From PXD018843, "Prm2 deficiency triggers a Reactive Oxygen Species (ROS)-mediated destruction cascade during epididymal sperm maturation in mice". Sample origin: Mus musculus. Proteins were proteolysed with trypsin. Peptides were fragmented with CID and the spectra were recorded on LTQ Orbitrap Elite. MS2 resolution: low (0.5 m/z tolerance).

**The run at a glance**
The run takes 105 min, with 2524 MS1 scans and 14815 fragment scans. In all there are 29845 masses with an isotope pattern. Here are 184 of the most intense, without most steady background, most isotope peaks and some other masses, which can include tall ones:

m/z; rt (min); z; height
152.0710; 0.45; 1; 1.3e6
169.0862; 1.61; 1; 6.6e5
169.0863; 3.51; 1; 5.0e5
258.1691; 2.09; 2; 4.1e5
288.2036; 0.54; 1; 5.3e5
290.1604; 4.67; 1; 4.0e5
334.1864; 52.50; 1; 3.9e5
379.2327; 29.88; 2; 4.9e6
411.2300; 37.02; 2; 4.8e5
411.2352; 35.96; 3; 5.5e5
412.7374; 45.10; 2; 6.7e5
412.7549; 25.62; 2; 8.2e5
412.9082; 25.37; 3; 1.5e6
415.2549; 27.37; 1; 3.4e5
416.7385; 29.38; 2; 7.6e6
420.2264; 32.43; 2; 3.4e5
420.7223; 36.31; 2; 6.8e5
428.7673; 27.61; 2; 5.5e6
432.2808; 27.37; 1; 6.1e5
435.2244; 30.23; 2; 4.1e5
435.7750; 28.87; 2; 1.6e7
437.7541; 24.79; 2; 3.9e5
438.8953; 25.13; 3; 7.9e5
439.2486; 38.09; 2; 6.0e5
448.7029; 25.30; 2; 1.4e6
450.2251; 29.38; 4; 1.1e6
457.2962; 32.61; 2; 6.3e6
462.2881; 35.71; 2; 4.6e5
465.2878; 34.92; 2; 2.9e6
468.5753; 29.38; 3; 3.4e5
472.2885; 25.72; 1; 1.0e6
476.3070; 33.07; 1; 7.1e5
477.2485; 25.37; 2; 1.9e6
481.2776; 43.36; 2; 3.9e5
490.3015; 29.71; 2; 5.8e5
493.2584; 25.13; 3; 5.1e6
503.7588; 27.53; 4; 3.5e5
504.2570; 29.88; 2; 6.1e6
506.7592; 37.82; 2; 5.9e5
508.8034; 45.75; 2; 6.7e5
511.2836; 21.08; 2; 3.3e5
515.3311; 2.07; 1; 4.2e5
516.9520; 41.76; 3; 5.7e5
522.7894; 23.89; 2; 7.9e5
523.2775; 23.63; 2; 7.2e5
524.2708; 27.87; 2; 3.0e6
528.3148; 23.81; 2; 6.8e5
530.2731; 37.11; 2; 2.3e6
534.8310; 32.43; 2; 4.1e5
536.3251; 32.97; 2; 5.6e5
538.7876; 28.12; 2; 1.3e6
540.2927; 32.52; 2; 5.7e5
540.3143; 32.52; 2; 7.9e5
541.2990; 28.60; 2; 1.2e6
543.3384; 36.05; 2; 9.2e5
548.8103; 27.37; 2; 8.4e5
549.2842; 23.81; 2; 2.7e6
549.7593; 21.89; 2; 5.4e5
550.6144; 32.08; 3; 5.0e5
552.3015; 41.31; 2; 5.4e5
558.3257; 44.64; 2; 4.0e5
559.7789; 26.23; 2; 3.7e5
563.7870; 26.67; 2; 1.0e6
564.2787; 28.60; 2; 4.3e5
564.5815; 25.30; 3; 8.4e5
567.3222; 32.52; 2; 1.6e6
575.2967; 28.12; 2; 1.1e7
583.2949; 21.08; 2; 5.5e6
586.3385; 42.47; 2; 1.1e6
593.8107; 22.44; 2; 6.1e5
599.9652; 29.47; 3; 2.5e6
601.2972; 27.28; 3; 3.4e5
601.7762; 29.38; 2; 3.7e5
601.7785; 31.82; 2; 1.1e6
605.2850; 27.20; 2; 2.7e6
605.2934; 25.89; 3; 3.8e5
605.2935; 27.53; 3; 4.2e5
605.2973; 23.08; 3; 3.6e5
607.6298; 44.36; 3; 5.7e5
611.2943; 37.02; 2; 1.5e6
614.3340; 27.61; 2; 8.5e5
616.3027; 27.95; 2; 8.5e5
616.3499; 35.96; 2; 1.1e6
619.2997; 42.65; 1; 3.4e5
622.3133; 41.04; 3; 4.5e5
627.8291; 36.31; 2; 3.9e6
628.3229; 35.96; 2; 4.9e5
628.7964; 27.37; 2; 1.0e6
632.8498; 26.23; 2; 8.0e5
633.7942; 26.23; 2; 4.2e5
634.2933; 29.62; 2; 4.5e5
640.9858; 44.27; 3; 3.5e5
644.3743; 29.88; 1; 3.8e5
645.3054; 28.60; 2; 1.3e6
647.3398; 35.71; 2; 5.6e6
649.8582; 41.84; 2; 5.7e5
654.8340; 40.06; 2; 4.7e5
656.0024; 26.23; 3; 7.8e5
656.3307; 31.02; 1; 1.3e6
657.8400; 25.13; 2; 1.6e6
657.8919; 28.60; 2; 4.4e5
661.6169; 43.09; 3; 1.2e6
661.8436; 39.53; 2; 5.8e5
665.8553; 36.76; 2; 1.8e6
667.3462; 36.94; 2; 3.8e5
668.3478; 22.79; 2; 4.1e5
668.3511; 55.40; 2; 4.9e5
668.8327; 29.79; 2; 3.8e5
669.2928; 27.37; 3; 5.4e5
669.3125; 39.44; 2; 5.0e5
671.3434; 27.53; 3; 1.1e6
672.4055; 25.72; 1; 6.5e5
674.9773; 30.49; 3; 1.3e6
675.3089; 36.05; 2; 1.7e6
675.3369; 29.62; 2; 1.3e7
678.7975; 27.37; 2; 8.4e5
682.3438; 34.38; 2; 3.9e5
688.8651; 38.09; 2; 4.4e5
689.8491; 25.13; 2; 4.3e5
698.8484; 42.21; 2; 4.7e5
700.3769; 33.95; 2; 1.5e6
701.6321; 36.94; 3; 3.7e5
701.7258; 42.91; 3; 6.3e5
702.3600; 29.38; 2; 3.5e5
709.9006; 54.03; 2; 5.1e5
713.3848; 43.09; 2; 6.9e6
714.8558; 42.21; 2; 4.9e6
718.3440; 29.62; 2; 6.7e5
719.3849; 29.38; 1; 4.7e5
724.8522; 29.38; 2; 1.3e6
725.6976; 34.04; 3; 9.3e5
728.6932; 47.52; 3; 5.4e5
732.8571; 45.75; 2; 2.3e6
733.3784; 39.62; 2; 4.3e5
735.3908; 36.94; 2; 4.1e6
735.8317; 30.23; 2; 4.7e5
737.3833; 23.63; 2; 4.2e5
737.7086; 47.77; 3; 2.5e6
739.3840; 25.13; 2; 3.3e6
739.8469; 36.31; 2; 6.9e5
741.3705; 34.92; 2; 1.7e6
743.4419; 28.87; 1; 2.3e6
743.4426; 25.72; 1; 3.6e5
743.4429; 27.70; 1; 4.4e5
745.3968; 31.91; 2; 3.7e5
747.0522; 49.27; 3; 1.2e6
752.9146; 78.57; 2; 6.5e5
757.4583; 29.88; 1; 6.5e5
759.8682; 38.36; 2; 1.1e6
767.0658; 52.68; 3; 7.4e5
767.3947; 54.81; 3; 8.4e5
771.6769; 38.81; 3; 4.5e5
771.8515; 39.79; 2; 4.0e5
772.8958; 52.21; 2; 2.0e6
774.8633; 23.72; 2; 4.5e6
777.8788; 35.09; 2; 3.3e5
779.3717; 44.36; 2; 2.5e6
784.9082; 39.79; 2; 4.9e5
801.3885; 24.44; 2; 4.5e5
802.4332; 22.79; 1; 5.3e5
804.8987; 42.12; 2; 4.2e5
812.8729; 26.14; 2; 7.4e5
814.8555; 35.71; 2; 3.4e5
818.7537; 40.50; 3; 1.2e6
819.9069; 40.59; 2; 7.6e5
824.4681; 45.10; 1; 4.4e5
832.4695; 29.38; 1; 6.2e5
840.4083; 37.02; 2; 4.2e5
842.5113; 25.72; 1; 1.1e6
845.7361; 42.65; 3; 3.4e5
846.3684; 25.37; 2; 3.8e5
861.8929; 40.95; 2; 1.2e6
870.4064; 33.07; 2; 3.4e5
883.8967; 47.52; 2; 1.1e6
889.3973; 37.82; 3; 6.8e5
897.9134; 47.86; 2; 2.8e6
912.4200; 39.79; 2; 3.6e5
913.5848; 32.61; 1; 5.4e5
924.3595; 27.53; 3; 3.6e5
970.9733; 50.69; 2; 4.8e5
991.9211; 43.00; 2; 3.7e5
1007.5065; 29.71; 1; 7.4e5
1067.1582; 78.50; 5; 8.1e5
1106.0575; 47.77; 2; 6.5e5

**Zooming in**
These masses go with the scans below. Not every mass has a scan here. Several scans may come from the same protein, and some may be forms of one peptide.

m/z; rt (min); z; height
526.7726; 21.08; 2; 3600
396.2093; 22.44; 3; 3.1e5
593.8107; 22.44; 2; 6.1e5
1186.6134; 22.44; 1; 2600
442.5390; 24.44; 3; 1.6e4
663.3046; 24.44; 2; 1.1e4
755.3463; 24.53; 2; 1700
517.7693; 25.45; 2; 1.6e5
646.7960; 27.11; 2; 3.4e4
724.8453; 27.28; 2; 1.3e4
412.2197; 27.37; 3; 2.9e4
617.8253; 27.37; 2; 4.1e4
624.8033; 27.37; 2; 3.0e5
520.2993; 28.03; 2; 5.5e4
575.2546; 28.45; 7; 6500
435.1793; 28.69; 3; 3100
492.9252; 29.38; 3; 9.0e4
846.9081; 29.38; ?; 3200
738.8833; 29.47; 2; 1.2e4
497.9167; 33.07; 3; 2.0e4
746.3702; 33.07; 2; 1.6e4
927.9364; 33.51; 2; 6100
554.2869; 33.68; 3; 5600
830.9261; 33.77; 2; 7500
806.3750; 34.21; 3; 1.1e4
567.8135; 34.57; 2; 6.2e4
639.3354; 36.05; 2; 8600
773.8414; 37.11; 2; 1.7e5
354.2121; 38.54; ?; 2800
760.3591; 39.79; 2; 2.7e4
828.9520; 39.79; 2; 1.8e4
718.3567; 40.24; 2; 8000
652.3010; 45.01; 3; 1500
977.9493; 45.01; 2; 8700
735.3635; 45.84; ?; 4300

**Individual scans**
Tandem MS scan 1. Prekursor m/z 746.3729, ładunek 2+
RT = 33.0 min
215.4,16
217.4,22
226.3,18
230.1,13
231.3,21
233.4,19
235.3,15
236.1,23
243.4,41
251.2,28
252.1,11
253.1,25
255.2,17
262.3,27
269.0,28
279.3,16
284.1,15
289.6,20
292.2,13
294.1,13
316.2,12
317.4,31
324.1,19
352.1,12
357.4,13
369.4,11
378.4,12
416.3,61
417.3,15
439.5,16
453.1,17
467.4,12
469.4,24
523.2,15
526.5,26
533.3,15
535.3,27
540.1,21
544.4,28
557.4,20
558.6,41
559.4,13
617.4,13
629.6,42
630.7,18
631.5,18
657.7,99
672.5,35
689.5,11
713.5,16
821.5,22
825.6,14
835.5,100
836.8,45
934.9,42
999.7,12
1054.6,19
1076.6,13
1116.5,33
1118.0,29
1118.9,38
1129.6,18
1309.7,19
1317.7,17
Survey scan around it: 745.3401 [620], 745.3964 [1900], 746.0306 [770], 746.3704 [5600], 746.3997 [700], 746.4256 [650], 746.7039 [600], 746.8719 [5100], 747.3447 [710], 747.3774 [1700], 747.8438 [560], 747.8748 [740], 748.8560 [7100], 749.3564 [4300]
Peak identities:
835.5  y6
657.7  b6
416.3  y3
934.9  y7
558.6  b5
672.5  y5
544.4  y4
526.5  y4-H2O
1054.6  y8-NH3
1317.7  b11
417.3  y3 isotope
1076.6  b9
Leading candidate: AAYDHVYQQLQR (high)

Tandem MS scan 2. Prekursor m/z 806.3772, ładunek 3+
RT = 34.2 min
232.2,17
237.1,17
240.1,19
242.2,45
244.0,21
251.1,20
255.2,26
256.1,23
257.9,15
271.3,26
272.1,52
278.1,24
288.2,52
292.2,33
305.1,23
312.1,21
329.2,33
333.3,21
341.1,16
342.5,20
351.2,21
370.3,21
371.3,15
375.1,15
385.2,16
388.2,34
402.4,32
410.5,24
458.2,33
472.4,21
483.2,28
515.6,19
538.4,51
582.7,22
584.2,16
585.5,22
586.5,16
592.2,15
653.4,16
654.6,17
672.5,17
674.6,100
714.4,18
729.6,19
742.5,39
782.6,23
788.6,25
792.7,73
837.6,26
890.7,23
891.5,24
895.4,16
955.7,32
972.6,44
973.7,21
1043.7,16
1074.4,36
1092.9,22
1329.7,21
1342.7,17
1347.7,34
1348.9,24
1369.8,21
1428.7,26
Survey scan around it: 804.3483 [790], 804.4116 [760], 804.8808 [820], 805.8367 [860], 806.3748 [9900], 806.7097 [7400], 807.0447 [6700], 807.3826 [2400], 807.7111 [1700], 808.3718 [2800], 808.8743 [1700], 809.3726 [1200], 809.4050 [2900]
Peak identities:
674.6  y13-H3PO4(2+) or y12(2+)
792.7  y7-H3PO4
288.2  y2
242.2  b2
972.6  b9
329.2  a3
1428.7  b14
891.5  y8-H3PO4
890.7  y7
582.7  y11-H3PO4(2+)
472.4  b4
515.6  y4
Leading candidate: LKDDQDGAEPSANSVS(ph)AHNLLR (very low)

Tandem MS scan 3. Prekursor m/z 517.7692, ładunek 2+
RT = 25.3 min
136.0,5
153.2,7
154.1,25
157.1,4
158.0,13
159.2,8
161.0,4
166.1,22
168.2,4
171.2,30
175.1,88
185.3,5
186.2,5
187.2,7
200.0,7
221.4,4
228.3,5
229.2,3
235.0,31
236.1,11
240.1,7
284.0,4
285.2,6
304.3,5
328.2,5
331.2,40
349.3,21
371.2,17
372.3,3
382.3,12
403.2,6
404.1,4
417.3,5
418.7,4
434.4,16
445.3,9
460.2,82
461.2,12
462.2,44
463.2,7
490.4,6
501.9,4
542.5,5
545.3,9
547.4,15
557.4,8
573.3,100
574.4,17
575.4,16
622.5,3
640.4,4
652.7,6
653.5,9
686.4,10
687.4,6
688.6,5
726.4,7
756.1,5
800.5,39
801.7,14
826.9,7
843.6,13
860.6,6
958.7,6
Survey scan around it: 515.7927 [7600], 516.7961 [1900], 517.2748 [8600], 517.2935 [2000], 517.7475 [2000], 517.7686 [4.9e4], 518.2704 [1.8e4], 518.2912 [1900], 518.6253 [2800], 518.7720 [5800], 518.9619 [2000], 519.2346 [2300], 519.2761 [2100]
Peak identities:
573.3  y5
175.1  y1
460.2  y4
462.2  b4
331.2  y3
800.5  y7
235.0  b2
349.3  b3
574.4  y5 isotope
461.2  y4 isotope
686.4  y6
445.3  b4-NH3
557.4  b5-H2O
463.2  b4 isotope
157.1  y1-H2O
Leading candidate: SM(ox)NLIEGVR (high)

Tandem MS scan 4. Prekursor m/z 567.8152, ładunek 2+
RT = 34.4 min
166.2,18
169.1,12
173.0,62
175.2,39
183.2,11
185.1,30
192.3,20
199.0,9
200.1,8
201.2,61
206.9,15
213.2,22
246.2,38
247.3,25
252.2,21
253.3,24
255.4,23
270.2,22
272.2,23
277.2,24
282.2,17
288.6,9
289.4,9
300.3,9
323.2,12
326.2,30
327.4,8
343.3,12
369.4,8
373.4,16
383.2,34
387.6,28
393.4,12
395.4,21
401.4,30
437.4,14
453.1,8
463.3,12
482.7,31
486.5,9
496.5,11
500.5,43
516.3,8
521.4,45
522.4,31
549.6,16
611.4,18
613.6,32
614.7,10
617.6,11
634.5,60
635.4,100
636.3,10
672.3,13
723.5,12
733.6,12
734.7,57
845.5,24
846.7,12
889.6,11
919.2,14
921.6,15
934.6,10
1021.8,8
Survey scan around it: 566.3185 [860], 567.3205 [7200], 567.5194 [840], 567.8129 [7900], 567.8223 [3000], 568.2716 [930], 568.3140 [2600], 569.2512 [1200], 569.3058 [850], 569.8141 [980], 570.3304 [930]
Peak identities:
635.4  y5
201.2  b2
500.5  b5
175.2  y1
246.2  y2
613.6  b6
522.4  y4
401.4  b4
270.2  b3-H2O
373.4  a4
393.4  y3
889.6  b8
183.2  b2-H2O
934.6  y8
614.7  b6 isotope
636.3  y5 isotope
1021.8  y9
Leading candidate: LSSLVIQ(deam)M(ox)AR (fairly high)

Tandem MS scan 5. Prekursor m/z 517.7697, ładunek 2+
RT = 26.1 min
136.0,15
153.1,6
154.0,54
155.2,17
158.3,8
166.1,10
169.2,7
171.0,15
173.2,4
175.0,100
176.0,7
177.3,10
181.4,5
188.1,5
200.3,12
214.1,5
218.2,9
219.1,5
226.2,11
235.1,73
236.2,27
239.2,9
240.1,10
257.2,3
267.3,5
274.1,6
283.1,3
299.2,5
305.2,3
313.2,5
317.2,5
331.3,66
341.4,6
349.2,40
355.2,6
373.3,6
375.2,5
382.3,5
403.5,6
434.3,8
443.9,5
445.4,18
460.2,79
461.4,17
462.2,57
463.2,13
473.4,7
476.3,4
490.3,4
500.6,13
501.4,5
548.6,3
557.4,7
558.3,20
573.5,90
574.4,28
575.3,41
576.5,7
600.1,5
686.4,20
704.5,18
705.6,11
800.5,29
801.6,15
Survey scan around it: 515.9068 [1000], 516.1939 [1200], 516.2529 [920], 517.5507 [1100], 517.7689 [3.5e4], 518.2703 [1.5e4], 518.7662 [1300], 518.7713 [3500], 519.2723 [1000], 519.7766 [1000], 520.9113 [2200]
The same precursor as scan 3. The peaks in common include that scan's b2, b3, b4, y1, y3, y4, y5 and y7.
Peak identities:
175.0  y1
573.5  y5
460.2  y4
235.1  b2
331.3  y3
462.2  b4
575.3  b5
349.2  b3
800.5  y7
574.4  y5 isotope
686.4  y6 or b6-H2O
558.3  b5-NH3
704.5  b6
461.4  y4 isotope
801.6  y7 isotope
463.2  b4 isotope
434.3  a4
557.4  b5-H2O
576.5  b5 isotope
274.1  y2
313.2  y3-H2O
257.2  y2-NH3
Leading candidate: SM(ox)NLIEGVR (high)

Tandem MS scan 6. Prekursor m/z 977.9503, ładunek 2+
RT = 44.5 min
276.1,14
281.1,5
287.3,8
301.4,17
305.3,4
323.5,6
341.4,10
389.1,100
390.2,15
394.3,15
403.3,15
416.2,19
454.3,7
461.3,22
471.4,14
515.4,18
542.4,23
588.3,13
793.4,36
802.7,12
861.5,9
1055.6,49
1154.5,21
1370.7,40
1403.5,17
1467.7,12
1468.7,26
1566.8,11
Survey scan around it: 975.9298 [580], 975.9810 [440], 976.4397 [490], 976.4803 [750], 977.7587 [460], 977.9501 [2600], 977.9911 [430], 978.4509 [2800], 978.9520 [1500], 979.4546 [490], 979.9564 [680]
Peak identities:
389.1  b3
1055.6  y8
1370.7  y11
793.4  y6
1154.5  y9
390.2  b3 isotope
471.4  b4-NH3
1467.7  y12
1566.8  y13
287.3  y2-NH3
Leading candidate: IFQVPSEVM(ox)DDVM(ox)QER (fairly high)

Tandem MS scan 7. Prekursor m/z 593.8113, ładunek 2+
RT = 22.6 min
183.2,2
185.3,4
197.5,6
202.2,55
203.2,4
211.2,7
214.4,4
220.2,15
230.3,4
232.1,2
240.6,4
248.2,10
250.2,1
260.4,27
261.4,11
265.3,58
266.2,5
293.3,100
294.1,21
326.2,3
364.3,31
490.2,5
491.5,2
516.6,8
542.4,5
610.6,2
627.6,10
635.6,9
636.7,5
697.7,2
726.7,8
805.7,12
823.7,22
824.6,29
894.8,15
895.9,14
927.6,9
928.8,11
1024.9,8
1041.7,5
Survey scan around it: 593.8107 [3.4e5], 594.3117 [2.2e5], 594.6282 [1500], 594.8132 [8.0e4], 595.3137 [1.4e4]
Peak identities:
293.3  b2
265.3  a2
364.3  b3
260.4  y2
823.7  y7
894.8  y8
805.7  y7-H2O
627.6  y5
927.6  b8
726.7  y6
542.4  b5-H2O
610.6  y5-NH3
Leading candidate: YEAPVHTEIK (high)

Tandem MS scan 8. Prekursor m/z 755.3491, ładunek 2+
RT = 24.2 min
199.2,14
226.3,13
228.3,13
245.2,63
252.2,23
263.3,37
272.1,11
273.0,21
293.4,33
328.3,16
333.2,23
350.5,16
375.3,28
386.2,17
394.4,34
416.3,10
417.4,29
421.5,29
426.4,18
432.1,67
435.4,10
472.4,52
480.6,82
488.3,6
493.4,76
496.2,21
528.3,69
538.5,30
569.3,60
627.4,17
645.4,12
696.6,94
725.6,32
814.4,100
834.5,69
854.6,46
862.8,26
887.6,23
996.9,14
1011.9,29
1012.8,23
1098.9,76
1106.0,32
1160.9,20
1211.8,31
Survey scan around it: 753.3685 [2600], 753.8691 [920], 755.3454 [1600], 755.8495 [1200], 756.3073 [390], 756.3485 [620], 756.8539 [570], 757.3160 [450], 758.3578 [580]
Peak identities:
696.6  y6
480.6  y4
1098.9  y10
394.4  b5-H2O
1011.9  y9
333.2  y3
228.3  b3
Leading candidate: GIGPSSTDVSEM(ox)GTR (fairly high)

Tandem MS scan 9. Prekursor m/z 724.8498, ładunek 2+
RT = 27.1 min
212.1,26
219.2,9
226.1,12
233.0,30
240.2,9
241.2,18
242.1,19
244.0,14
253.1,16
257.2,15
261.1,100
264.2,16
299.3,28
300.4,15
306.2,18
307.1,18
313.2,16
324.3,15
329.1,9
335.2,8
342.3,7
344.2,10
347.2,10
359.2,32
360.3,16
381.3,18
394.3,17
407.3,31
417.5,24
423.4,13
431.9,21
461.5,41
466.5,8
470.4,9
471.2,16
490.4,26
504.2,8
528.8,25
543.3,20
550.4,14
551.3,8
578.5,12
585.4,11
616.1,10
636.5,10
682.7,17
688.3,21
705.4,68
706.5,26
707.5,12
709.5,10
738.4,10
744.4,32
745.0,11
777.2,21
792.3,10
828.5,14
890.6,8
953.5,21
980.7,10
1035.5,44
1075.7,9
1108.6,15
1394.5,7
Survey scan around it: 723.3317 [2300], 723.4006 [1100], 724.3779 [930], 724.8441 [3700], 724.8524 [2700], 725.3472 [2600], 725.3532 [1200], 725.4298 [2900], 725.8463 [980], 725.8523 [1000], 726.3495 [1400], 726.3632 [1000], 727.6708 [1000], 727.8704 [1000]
Peak identities:
261.1  y2
705.4  y6
461.5  y4
744.4  b7
212.1  b2
706.5  y6 isotope
417.5  y7(2+)
313.2  a3
471.2  b4-NH3
324.3  b3-NH3
1108.6  y10
616.1  b6
890.6  y8
342.3  y3-H2O
Leading candidate: NPEM(ox)AGQPFTVNK (high)

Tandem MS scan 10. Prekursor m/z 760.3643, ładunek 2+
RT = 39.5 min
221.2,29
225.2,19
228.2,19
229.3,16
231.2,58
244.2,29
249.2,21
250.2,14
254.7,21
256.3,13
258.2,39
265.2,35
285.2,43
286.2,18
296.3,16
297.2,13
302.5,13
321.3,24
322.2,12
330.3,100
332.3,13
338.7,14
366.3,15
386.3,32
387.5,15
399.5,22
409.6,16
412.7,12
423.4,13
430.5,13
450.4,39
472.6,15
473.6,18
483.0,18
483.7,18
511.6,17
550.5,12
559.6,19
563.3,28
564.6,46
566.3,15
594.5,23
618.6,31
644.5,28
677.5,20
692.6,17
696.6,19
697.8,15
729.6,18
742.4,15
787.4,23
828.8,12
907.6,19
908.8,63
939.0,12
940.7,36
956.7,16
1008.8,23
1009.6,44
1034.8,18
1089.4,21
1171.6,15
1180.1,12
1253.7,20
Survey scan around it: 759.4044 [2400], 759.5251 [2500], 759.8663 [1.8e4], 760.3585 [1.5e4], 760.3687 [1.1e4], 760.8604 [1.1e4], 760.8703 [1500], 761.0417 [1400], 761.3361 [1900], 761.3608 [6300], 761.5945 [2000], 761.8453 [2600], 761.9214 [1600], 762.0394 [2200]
Peak identities:
330.3  b3-H2O
908.8  y7
231.2  b2-H2O
1009.6  y8
450.4  y3
221.2  a2
563.3  y4
594.5  b5-H2O
249.2  b2
1253.7  y10-H2O
692.6  y5
511.6  b4
Leading candidate: FTVYTTN(deam)ELQM(ox)R (medium); FTVYTTNELQM(ox)R selected as M+1 (very low)
The 1 Da shift has two readings: isotope or deamidation.

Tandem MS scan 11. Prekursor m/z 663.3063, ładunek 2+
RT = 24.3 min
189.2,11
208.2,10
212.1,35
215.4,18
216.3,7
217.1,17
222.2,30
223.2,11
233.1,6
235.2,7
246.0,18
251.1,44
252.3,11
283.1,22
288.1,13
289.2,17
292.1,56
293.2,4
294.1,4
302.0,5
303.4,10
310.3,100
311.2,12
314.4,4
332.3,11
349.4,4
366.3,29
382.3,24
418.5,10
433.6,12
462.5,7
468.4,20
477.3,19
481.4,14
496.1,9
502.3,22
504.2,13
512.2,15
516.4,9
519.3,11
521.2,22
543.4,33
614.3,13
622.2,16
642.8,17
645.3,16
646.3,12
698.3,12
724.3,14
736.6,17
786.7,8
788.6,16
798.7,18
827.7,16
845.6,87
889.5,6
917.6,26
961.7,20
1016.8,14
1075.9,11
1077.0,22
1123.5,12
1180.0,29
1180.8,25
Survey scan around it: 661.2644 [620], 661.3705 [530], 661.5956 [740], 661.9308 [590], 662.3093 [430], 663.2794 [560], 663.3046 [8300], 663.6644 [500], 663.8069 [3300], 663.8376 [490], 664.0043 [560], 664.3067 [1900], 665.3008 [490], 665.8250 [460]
Peak identities:
310.3  y2
845.6  y7
292.1  y2-H2O
251.1  b2
366.3  b3
917.6  b8
788.6  y6
481.4  b4
1075.9  y9
889.5  a8
233.1  b2-H2O
Leading candidate: YSDDGEHLVYK (fairly high)

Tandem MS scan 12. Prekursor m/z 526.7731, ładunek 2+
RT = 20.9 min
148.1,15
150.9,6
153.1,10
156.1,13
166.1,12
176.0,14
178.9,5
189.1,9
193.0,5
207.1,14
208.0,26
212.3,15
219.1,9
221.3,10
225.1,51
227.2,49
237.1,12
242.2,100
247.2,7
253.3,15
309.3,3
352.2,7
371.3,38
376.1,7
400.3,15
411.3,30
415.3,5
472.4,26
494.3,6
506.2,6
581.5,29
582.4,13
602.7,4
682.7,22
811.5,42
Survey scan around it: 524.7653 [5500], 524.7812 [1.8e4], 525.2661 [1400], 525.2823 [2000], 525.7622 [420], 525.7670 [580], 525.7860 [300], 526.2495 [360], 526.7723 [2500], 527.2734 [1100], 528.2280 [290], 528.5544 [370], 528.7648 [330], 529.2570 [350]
Peak identities:
242.2  b2
225.1  b2-NH3
811.5  y7
371.3  b3
581.5  y5
472.4  b4
682.7  y6
253.3  y2
582.4  y5 isotope
156.1  y1
494.3  y4
Leading candidate: LQETSQLPH (high)

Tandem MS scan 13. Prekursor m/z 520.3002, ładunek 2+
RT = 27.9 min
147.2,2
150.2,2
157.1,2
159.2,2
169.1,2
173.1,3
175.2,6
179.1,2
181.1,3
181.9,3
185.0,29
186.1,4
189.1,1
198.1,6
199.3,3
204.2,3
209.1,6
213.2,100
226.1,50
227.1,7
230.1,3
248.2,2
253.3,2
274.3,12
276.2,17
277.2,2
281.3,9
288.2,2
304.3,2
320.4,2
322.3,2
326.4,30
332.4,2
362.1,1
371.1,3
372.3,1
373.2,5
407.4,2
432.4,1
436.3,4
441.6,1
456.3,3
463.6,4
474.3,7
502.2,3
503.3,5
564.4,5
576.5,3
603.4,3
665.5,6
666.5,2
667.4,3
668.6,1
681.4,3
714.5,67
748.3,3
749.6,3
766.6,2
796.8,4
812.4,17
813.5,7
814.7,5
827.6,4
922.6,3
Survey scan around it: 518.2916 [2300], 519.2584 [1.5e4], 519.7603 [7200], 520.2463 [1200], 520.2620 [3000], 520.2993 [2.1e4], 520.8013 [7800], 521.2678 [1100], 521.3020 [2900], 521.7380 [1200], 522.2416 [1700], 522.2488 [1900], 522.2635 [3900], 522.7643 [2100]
Peak identities:
213.2  b2
714.5  y6
326.4  b3
274.3  y2
175.2  y1
503.3  y4
827.6  y7
922.6  y8-H2O
766.6  b7
Leading candidate: VLIPNNDVR (fairly high)

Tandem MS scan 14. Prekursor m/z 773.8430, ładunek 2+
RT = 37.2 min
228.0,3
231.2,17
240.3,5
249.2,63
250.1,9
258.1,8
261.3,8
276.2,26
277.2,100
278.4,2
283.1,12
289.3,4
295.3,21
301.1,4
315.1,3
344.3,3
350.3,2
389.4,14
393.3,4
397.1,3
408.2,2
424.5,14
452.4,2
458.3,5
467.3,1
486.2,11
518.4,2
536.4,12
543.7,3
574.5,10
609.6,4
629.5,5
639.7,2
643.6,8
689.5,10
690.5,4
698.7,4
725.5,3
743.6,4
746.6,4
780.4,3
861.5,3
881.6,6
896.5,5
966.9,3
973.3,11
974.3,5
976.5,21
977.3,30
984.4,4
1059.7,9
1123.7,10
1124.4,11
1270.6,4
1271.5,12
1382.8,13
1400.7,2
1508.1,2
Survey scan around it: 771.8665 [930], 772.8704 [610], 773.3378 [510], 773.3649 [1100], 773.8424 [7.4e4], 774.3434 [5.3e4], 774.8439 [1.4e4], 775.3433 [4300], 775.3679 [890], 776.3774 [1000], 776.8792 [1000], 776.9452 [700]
Peak identities:
277.2  b2
249.2  a2
276.2  y2
976.5  y9
389.4  y3
424.5  b3
1382.8  b12-H2O
1271.5  b11
973.3  b8
1123.7  y10
574.5  y5
689.5  y6
258.1  y2-H2O
974.3  b8 isotope
743.6  b6
690.5  y6 isotope
1270.6  y11
725.5  b6-H2O
1400.7  b12
Leading candidate: LYFM(ox)GDDDGQLEK (high)

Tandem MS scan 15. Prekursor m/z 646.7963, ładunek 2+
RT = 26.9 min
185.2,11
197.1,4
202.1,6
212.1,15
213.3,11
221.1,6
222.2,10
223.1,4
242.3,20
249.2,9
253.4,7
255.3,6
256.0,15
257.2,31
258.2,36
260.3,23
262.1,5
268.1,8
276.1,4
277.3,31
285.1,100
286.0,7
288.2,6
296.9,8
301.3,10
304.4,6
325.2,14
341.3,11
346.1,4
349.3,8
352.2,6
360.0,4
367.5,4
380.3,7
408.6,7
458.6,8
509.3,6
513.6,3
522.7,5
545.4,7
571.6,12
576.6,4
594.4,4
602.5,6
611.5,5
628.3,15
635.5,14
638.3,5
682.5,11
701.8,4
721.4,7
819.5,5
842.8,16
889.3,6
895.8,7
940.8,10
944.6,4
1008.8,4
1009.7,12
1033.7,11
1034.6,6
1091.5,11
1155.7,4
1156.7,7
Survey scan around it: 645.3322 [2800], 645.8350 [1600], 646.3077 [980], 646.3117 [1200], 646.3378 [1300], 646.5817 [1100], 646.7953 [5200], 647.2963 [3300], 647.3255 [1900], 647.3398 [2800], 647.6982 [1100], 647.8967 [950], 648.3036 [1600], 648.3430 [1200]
Peak identities:
285.1  b2
257.2  a2
260.3  y2
242.3  y2-H2O
380.3  b3-H2O
1155.7  y9
Leading candidate: HFIDEEM(ox)DIK (high)

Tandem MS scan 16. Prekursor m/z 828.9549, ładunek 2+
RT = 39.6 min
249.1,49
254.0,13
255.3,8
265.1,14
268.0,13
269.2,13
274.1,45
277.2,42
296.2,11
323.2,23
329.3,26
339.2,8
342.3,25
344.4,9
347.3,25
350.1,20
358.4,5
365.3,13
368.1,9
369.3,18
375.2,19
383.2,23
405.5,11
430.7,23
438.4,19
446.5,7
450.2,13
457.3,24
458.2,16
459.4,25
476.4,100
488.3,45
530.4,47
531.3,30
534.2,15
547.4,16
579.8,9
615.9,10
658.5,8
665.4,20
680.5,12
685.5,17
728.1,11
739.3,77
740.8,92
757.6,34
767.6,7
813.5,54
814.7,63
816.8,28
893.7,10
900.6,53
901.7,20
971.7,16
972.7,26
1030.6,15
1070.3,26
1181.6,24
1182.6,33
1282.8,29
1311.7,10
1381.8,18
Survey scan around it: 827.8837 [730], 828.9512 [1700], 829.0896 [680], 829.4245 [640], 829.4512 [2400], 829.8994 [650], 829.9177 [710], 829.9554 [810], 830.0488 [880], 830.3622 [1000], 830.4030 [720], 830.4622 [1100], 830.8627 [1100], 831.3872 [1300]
Peak identities:
476.4  b4
813.5  y7
900.6  y8
757.6  b7
1182.6  b11
1282.8  y12
329.3  y3-H2O
459.4  b4-NH3
347.3  y3 or a3
457.3  y4-H2O
901.7  y8 isotope
375.2  b3
971.7  y9
658.5  a6
358.4  b3-NH3
Leading candidate: FVQTPIASPQLQEAK (high)

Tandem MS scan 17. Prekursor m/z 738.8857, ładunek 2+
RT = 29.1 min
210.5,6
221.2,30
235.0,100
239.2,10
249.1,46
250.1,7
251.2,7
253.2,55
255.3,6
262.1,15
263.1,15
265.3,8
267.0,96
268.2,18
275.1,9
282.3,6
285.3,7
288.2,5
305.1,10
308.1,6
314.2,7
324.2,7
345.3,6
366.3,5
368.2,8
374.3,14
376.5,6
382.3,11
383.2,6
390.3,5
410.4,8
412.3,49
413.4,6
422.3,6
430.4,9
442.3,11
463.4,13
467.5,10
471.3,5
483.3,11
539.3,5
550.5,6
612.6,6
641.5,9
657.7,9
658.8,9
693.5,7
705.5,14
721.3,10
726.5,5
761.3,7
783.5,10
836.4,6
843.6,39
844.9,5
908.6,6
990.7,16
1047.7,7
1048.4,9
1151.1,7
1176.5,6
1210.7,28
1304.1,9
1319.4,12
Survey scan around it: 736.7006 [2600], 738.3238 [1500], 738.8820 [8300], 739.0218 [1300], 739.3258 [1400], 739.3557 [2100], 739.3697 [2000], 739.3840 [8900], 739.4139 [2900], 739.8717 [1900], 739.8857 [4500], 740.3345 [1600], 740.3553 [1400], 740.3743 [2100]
Peak identities:
267.0  b2
412.3  b3-H2O
249.1  b2-H2O
843.6  y8
1210.7  y11
990.7  y9
442.3  y4
239.2  a2
657.7  y6
430.4  b3
1047.7  y10
413.4  b3-H2O isotope
345.3  y3
422.3  y8(2+)
726.5  y7-H2O
Leading candidate: HEYGFVSSKPLGR (high)

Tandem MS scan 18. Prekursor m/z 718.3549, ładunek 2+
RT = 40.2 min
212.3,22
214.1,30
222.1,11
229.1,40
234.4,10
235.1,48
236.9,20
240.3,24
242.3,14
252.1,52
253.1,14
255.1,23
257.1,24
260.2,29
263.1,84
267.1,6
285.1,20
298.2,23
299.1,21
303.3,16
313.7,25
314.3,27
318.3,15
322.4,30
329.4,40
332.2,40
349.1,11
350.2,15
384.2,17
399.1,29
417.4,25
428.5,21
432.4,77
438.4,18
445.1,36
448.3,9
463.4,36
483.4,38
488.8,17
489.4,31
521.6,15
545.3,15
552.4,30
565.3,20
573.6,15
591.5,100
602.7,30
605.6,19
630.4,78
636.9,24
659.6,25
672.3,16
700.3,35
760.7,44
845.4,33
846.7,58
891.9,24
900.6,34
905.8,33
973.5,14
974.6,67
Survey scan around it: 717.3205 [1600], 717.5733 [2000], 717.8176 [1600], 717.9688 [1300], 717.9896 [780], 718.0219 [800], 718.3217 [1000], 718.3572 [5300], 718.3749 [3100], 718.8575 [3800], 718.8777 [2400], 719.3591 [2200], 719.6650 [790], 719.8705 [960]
Peak identities:
591.5  b5
263.1  b2
630.4  b6-H2O
432.4  y4
235.1  a2
332.2  b3-H2O
463.4  b4
845.4  y9
489.4  y5
322.4  a3
318.3  y3-NH3
350.2  b3
973.5  y10
234.4  y2
Leading candidate: DFSIQGGELGPTSK (fairly high)

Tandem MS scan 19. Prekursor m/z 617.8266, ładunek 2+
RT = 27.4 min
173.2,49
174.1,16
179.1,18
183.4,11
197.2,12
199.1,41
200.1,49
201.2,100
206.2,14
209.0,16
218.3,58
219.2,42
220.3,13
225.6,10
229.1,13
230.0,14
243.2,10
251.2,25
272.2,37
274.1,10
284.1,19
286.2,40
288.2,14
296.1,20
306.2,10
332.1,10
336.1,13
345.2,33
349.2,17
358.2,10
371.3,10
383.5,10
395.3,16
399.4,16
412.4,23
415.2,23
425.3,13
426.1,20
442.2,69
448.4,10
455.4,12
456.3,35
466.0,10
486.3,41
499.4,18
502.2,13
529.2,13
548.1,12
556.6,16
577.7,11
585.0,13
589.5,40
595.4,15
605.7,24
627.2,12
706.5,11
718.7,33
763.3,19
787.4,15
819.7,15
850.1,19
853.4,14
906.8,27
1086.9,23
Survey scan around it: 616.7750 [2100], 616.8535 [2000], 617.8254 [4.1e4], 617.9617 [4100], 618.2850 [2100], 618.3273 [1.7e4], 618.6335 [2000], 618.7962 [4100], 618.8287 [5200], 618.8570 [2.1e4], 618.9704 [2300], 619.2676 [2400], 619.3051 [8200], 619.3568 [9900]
Peak identities:
201.2  b2
442.2  y4
218.3  y2
173.2  a2
718.7  y6
906.8  y8
499.4  b5-H2O
399.4  b4-NH3
819.7  y7
425.3  y4-NH3
183.4  b2-H2O
Leading candidate: SLQSTLYSHAK (high)

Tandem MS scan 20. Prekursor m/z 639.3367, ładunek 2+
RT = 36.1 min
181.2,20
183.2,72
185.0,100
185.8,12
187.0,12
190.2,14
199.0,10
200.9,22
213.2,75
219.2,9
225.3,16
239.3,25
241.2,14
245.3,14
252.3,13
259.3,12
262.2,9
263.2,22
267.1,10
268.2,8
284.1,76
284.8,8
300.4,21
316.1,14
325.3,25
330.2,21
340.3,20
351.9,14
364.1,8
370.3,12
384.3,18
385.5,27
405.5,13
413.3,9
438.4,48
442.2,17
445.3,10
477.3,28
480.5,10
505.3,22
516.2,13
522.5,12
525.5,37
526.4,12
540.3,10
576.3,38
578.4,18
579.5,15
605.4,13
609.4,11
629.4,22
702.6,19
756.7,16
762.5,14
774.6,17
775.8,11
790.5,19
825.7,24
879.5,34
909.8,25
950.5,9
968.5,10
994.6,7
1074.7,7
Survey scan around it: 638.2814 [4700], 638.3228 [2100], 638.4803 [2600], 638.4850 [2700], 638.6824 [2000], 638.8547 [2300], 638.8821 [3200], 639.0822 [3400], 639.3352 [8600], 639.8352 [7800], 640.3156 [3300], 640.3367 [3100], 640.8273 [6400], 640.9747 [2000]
Peak identities:
185.0  a2
284.1  b3
213.2  b2
576.3  b5
702.6  y6
774.6  b7
351.9  y6(2+)
605.4  y5
775.8  b7 isotope
262.2  y2
413.3  b4
994.6  y8
Leading candidate: VLAEYPTELDK (fairly high)

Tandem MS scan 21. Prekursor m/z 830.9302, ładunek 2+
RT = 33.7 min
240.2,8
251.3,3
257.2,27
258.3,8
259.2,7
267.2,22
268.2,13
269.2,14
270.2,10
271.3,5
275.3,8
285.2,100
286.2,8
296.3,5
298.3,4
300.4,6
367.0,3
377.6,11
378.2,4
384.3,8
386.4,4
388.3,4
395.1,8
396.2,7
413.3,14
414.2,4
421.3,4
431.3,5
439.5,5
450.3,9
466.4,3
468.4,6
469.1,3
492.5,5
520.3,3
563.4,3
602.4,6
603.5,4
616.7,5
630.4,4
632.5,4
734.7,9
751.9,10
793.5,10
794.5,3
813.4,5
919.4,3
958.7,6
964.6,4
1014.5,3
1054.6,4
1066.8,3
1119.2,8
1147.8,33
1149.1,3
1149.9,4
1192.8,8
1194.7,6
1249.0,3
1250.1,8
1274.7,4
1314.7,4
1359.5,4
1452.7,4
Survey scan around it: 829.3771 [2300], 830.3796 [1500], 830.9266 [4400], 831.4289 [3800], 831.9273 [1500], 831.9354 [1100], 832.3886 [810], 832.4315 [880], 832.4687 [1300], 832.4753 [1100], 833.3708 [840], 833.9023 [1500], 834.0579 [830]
Peak identities:
285.2  b2
1147.8  y11
257.2  a2 or y2-H2O
267.2  b2-H2O
413.3  b3
793.5  y7
275.3  y2
414.2  b3 isotope
1054.6  b10-H2O
794.5  y7 isotope
Leading candidate: FHQTPSAVGFNSIQK (fairly high)

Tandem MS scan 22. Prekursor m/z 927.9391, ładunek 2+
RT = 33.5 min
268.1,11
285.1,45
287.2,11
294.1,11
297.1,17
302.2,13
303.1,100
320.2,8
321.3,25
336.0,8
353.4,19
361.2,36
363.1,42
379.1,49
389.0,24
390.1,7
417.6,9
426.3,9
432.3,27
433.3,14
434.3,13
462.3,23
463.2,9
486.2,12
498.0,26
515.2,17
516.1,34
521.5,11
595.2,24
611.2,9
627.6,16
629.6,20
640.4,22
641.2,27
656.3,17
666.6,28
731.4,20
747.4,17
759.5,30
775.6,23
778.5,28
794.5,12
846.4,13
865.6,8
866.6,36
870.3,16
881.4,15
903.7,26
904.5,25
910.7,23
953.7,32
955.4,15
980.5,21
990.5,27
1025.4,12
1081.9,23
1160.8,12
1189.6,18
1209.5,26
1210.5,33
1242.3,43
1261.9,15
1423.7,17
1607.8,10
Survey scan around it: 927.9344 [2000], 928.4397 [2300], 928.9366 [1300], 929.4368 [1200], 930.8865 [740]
Peak identities:
303.1  y2
285.1  y2-H2O
363.1  b3
516.1  b5-NH3
666.6  y5
990.5  b9
432.3  y3
1209.5  y10
595.2  y4
775.6  b7
462.3  b4
1189.6  b11
1423.7  b13
515.2  b5-H2O
747.4  a7
794.5  y6
463.2  b4 isotope
865.6  y7
Leading candidate: TM(ox)NVAIEQSAQAYEQR (high)

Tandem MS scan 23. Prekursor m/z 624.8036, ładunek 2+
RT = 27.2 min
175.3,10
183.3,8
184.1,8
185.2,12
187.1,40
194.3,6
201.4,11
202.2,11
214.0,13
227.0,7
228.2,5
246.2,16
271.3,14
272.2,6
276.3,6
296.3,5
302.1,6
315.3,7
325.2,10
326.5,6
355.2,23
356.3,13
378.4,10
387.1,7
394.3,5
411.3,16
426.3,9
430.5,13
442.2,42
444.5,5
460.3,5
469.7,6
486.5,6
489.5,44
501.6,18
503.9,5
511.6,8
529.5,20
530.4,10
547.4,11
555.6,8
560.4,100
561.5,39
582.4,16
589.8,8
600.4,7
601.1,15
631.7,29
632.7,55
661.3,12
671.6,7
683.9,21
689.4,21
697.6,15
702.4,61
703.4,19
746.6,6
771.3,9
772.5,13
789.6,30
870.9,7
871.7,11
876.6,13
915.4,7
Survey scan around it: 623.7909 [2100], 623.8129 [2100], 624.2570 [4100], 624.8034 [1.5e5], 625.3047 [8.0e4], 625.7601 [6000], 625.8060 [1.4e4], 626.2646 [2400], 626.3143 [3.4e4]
Peak identities:
560.4  y5
702.4  y7
489.5  y4
442.2  b4-H2O
187.1  b2
561.5  y5 isotope
789.6  y8
355.2  b3-H2O
689.4  b7
529.5  b5-H2O
703.4  y7 isotope
246.2  y2
772.5  y8-NH3
876.6  y9
547.4  b5
175.3  y1
600.4  b6-H2O
671.6  b7-H2O
460.3  b4
Leading candidate: VSWSSAAAENAR (high)

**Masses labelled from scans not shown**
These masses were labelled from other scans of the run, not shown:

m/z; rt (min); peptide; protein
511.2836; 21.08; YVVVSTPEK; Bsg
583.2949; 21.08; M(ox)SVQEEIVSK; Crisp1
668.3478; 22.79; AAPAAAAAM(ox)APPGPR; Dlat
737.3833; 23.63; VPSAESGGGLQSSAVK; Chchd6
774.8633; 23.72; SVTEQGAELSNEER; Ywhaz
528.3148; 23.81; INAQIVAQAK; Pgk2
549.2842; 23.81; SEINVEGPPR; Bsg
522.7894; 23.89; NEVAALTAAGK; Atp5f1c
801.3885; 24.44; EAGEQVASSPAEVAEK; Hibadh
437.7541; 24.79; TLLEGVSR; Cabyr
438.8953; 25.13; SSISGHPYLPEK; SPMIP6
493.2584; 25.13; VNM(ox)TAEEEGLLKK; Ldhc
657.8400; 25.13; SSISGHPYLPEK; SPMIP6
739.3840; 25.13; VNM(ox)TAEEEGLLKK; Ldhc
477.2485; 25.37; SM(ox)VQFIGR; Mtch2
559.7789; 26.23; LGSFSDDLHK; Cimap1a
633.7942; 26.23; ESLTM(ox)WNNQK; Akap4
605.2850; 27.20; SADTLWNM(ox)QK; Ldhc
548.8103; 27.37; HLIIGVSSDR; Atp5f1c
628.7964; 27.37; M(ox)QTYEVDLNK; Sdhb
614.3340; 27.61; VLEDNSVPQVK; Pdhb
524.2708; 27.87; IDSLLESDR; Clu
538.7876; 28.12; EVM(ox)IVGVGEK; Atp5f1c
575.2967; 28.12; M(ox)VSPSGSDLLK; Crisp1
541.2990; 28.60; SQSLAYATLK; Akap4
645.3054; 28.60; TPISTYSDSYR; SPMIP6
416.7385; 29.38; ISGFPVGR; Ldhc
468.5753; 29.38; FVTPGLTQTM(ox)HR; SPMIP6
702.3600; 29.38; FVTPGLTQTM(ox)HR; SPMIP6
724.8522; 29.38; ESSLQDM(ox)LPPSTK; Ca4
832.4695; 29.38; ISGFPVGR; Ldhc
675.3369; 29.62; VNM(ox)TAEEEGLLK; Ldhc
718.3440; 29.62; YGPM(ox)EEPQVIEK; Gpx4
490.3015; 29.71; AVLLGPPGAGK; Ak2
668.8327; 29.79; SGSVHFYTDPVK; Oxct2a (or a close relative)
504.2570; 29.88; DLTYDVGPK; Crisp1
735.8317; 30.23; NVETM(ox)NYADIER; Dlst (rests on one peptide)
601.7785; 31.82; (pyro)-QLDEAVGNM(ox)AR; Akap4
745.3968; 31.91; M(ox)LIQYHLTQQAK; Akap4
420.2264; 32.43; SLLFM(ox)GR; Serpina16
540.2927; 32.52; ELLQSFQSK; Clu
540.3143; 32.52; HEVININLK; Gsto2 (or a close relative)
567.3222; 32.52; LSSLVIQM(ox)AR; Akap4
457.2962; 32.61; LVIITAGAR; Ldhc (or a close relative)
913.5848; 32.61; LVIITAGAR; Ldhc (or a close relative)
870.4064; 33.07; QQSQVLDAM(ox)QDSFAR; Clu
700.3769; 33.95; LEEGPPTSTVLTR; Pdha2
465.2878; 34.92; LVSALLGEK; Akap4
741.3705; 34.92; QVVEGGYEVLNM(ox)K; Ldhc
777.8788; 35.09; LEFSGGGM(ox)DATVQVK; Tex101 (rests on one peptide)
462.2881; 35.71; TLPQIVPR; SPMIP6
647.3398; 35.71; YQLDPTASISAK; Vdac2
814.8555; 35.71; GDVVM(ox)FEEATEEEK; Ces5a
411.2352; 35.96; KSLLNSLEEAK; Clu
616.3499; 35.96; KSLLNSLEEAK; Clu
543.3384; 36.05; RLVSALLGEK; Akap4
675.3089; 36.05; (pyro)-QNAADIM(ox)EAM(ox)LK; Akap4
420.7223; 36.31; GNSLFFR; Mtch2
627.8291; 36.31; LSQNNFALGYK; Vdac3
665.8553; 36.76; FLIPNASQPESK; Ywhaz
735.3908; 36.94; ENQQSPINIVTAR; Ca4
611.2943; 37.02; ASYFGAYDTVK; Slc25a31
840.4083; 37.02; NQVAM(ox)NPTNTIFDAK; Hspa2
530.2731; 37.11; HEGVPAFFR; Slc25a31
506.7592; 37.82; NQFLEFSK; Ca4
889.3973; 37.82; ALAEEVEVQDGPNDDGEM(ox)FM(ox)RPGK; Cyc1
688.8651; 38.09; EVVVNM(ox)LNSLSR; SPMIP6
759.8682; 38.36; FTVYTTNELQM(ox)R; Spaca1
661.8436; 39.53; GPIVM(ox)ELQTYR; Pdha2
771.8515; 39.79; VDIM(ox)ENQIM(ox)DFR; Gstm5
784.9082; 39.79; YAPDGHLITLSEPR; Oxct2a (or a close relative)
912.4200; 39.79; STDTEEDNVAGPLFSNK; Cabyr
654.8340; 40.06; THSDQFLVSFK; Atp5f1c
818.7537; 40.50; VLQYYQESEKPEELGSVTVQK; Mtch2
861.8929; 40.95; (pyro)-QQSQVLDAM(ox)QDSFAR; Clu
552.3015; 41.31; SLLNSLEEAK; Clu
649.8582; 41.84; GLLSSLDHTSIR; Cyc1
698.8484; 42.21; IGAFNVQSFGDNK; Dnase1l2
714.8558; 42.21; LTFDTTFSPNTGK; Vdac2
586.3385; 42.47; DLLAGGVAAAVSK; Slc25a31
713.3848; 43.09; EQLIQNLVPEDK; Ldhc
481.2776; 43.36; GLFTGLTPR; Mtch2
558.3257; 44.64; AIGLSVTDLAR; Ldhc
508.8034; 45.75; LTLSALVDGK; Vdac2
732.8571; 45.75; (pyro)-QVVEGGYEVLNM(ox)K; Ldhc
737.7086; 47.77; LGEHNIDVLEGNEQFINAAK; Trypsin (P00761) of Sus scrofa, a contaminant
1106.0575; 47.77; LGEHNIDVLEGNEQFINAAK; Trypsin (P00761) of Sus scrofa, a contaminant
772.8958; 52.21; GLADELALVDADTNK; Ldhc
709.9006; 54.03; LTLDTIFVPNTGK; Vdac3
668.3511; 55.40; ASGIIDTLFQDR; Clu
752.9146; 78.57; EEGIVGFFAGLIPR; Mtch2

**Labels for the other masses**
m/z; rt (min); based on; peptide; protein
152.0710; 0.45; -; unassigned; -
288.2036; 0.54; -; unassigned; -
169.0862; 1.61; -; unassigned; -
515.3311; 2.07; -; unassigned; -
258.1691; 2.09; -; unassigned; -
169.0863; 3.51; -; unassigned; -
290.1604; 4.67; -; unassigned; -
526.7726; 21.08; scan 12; LQETSQLPH; Fsip2
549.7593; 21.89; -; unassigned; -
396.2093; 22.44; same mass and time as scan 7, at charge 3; YEAPVHTEIK; Wfdc10
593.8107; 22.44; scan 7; YEAPVHTEIK; Wfdc10
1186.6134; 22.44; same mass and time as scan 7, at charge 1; YEAPVHTEIK; Wfdc10
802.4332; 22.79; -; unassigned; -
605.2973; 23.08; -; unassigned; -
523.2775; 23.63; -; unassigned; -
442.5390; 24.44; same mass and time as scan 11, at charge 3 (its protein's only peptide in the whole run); YSDDGEHLVYK; Adam7 (rests on one peptide)
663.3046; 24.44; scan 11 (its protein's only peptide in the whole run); YSDDGEHLVYK; Adam7 (rests on one peptide)
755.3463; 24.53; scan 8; GIGPSSTDVSEM(ox)GTR; Fsip2
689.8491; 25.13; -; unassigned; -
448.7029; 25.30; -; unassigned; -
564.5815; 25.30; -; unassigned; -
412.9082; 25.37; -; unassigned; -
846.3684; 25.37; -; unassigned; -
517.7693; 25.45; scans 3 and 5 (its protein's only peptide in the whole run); SM(ox)NLIEGVR; Rnase9 (rests on one peptide)
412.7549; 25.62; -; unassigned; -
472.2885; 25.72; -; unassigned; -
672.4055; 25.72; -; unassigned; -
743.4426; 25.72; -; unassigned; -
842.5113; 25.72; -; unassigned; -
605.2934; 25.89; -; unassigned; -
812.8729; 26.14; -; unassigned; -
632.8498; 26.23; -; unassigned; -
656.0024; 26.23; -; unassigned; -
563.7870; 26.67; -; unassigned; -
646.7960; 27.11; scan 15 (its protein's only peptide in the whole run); HFIDEEM(ox)DIK; Otub2 (rests on one peptide)
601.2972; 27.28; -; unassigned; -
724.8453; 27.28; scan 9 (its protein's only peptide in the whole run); NPEM(ox)AGQPFTVNK; Lhb (rests on one peptide)
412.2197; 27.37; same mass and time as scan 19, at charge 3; SLQSTLYSHAK; Fsip2
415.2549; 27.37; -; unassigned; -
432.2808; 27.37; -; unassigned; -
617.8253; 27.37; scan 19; SLQSTLYSHAK; Fsip2
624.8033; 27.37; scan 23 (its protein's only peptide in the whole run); VSWSSAAAENAR; Crisp4 (rests on one peptide)
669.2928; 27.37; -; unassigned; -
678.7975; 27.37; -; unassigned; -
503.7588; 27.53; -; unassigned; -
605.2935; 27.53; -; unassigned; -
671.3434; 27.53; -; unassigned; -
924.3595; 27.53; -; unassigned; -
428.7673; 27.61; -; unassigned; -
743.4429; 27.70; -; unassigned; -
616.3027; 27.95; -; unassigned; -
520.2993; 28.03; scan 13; VLIPNNDVR; Lrrc37
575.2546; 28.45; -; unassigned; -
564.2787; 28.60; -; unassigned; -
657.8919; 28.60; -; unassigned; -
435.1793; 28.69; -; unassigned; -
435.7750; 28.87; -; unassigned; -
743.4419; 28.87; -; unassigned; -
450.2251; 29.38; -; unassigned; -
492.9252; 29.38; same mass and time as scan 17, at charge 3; HEYGFVSSKPLGR; Dnase1l2
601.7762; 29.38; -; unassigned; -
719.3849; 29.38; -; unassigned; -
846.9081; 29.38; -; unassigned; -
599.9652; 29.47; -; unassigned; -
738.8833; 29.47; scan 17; HEYGFVSSKPLGR; Dnase1l2
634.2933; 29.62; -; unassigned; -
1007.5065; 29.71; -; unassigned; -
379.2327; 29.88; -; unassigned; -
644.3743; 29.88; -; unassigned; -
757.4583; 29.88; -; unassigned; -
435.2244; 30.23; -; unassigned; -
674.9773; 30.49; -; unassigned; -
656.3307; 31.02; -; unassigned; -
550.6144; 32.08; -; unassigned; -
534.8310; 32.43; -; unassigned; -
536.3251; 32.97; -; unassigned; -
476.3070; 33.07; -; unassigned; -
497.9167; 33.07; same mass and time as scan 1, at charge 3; AAYDHVYQQLQR; Ccdc63
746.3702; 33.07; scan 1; AAYDHVYQQLQR; Ccdc63
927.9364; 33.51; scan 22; TM(ox)NVAIEQSAQAYEQR; Ccdc63
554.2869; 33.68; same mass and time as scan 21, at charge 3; FHQTPSAVGFNSIQK; Ccdc183
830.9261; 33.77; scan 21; FHQTPSAVGFNSIQK; Ccdc183
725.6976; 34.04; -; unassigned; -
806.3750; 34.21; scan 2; LKDDQDGAEPSANSVS(ph)AHNLLR (only a guess); Spata20, if the peptide is right
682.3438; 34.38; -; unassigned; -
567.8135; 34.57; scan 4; LSSLVIQ(deam)M(ox)AR; Akap4
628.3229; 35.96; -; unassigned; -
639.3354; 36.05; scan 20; VLAEYPTELDK; Ccdc183
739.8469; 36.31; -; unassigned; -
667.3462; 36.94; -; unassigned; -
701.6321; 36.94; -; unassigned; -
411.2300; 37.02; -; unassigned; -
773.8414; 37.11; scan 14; LYFM(ox)GDDDGQLEK; Akap4
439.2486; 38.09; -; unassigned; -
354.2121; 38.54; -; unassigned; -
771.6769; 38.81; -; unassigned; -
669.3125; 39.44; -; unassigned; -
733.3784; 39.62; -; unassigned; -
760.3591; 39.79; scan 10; FTVYTTN(deam)ELQM(ox)R (uncertain); Spaca1
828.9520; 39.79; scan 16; FVQTPIASPQLQEAK; Spata32
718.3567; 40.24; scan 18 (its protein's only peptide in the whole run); DFSIQGGELGPTSK; Acsbg2 (rests on one peptide)
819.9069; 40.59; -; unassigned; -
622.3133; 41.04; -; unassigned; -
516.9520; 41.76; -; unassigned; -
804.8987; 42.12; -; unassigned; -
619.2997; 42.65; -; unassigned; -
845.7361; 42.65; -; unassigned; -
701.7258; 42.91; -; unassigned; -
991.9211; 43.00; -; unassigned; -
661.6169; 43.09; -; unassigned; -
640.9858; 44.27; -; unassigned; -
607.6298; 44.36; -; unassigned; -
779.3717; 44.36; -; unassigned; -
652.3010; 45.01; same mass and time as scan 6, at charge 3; IFQVPSEVM(ox)DDVM(ox)QER; Spata19
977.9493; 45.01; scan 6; IFQVPSEVM(ox)DDVM(ox)QER; Spata19
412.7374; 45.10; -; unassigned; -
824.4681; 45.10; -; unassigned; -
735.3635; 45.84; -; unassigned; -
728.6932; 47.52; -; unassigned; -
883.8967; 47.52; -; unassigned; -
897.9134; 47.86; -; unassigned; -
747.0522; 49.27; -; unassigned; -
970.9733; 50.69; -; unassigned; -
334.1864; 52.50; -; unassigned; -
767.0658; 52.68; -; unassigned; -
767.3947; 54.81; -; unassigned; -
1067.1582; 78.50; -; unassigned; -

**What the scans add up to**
- Scans 1 and 22: 2 peptides of Coiled-coil domain-containing protein 63 (Ccdc63, Q8CDV6). These scans cover residues 187-198 and 206-221 of its 558 residues.
- Scans 4 and 14: 2 peptides of A-kinase anchor protein 4 (Akap4, Q60662). These scans cover residues 224-233 and 786-798 of its 849 residues.
- Scans 8, 12 and 19: 3 peptides of Fibrous sheath-interacting protein 2 (Fsip2, A2ARZ3). These scans cover residues 169-177, 1629-1639 and 6667-6681 of its 6995 residues.
- Scans 20 and 21: 2 peptides of Coiled-coil domain-containing protein 183 (Ccdc183, A2AJB1). These scans cover residues 182-192 and 362-376 of its 534 residues.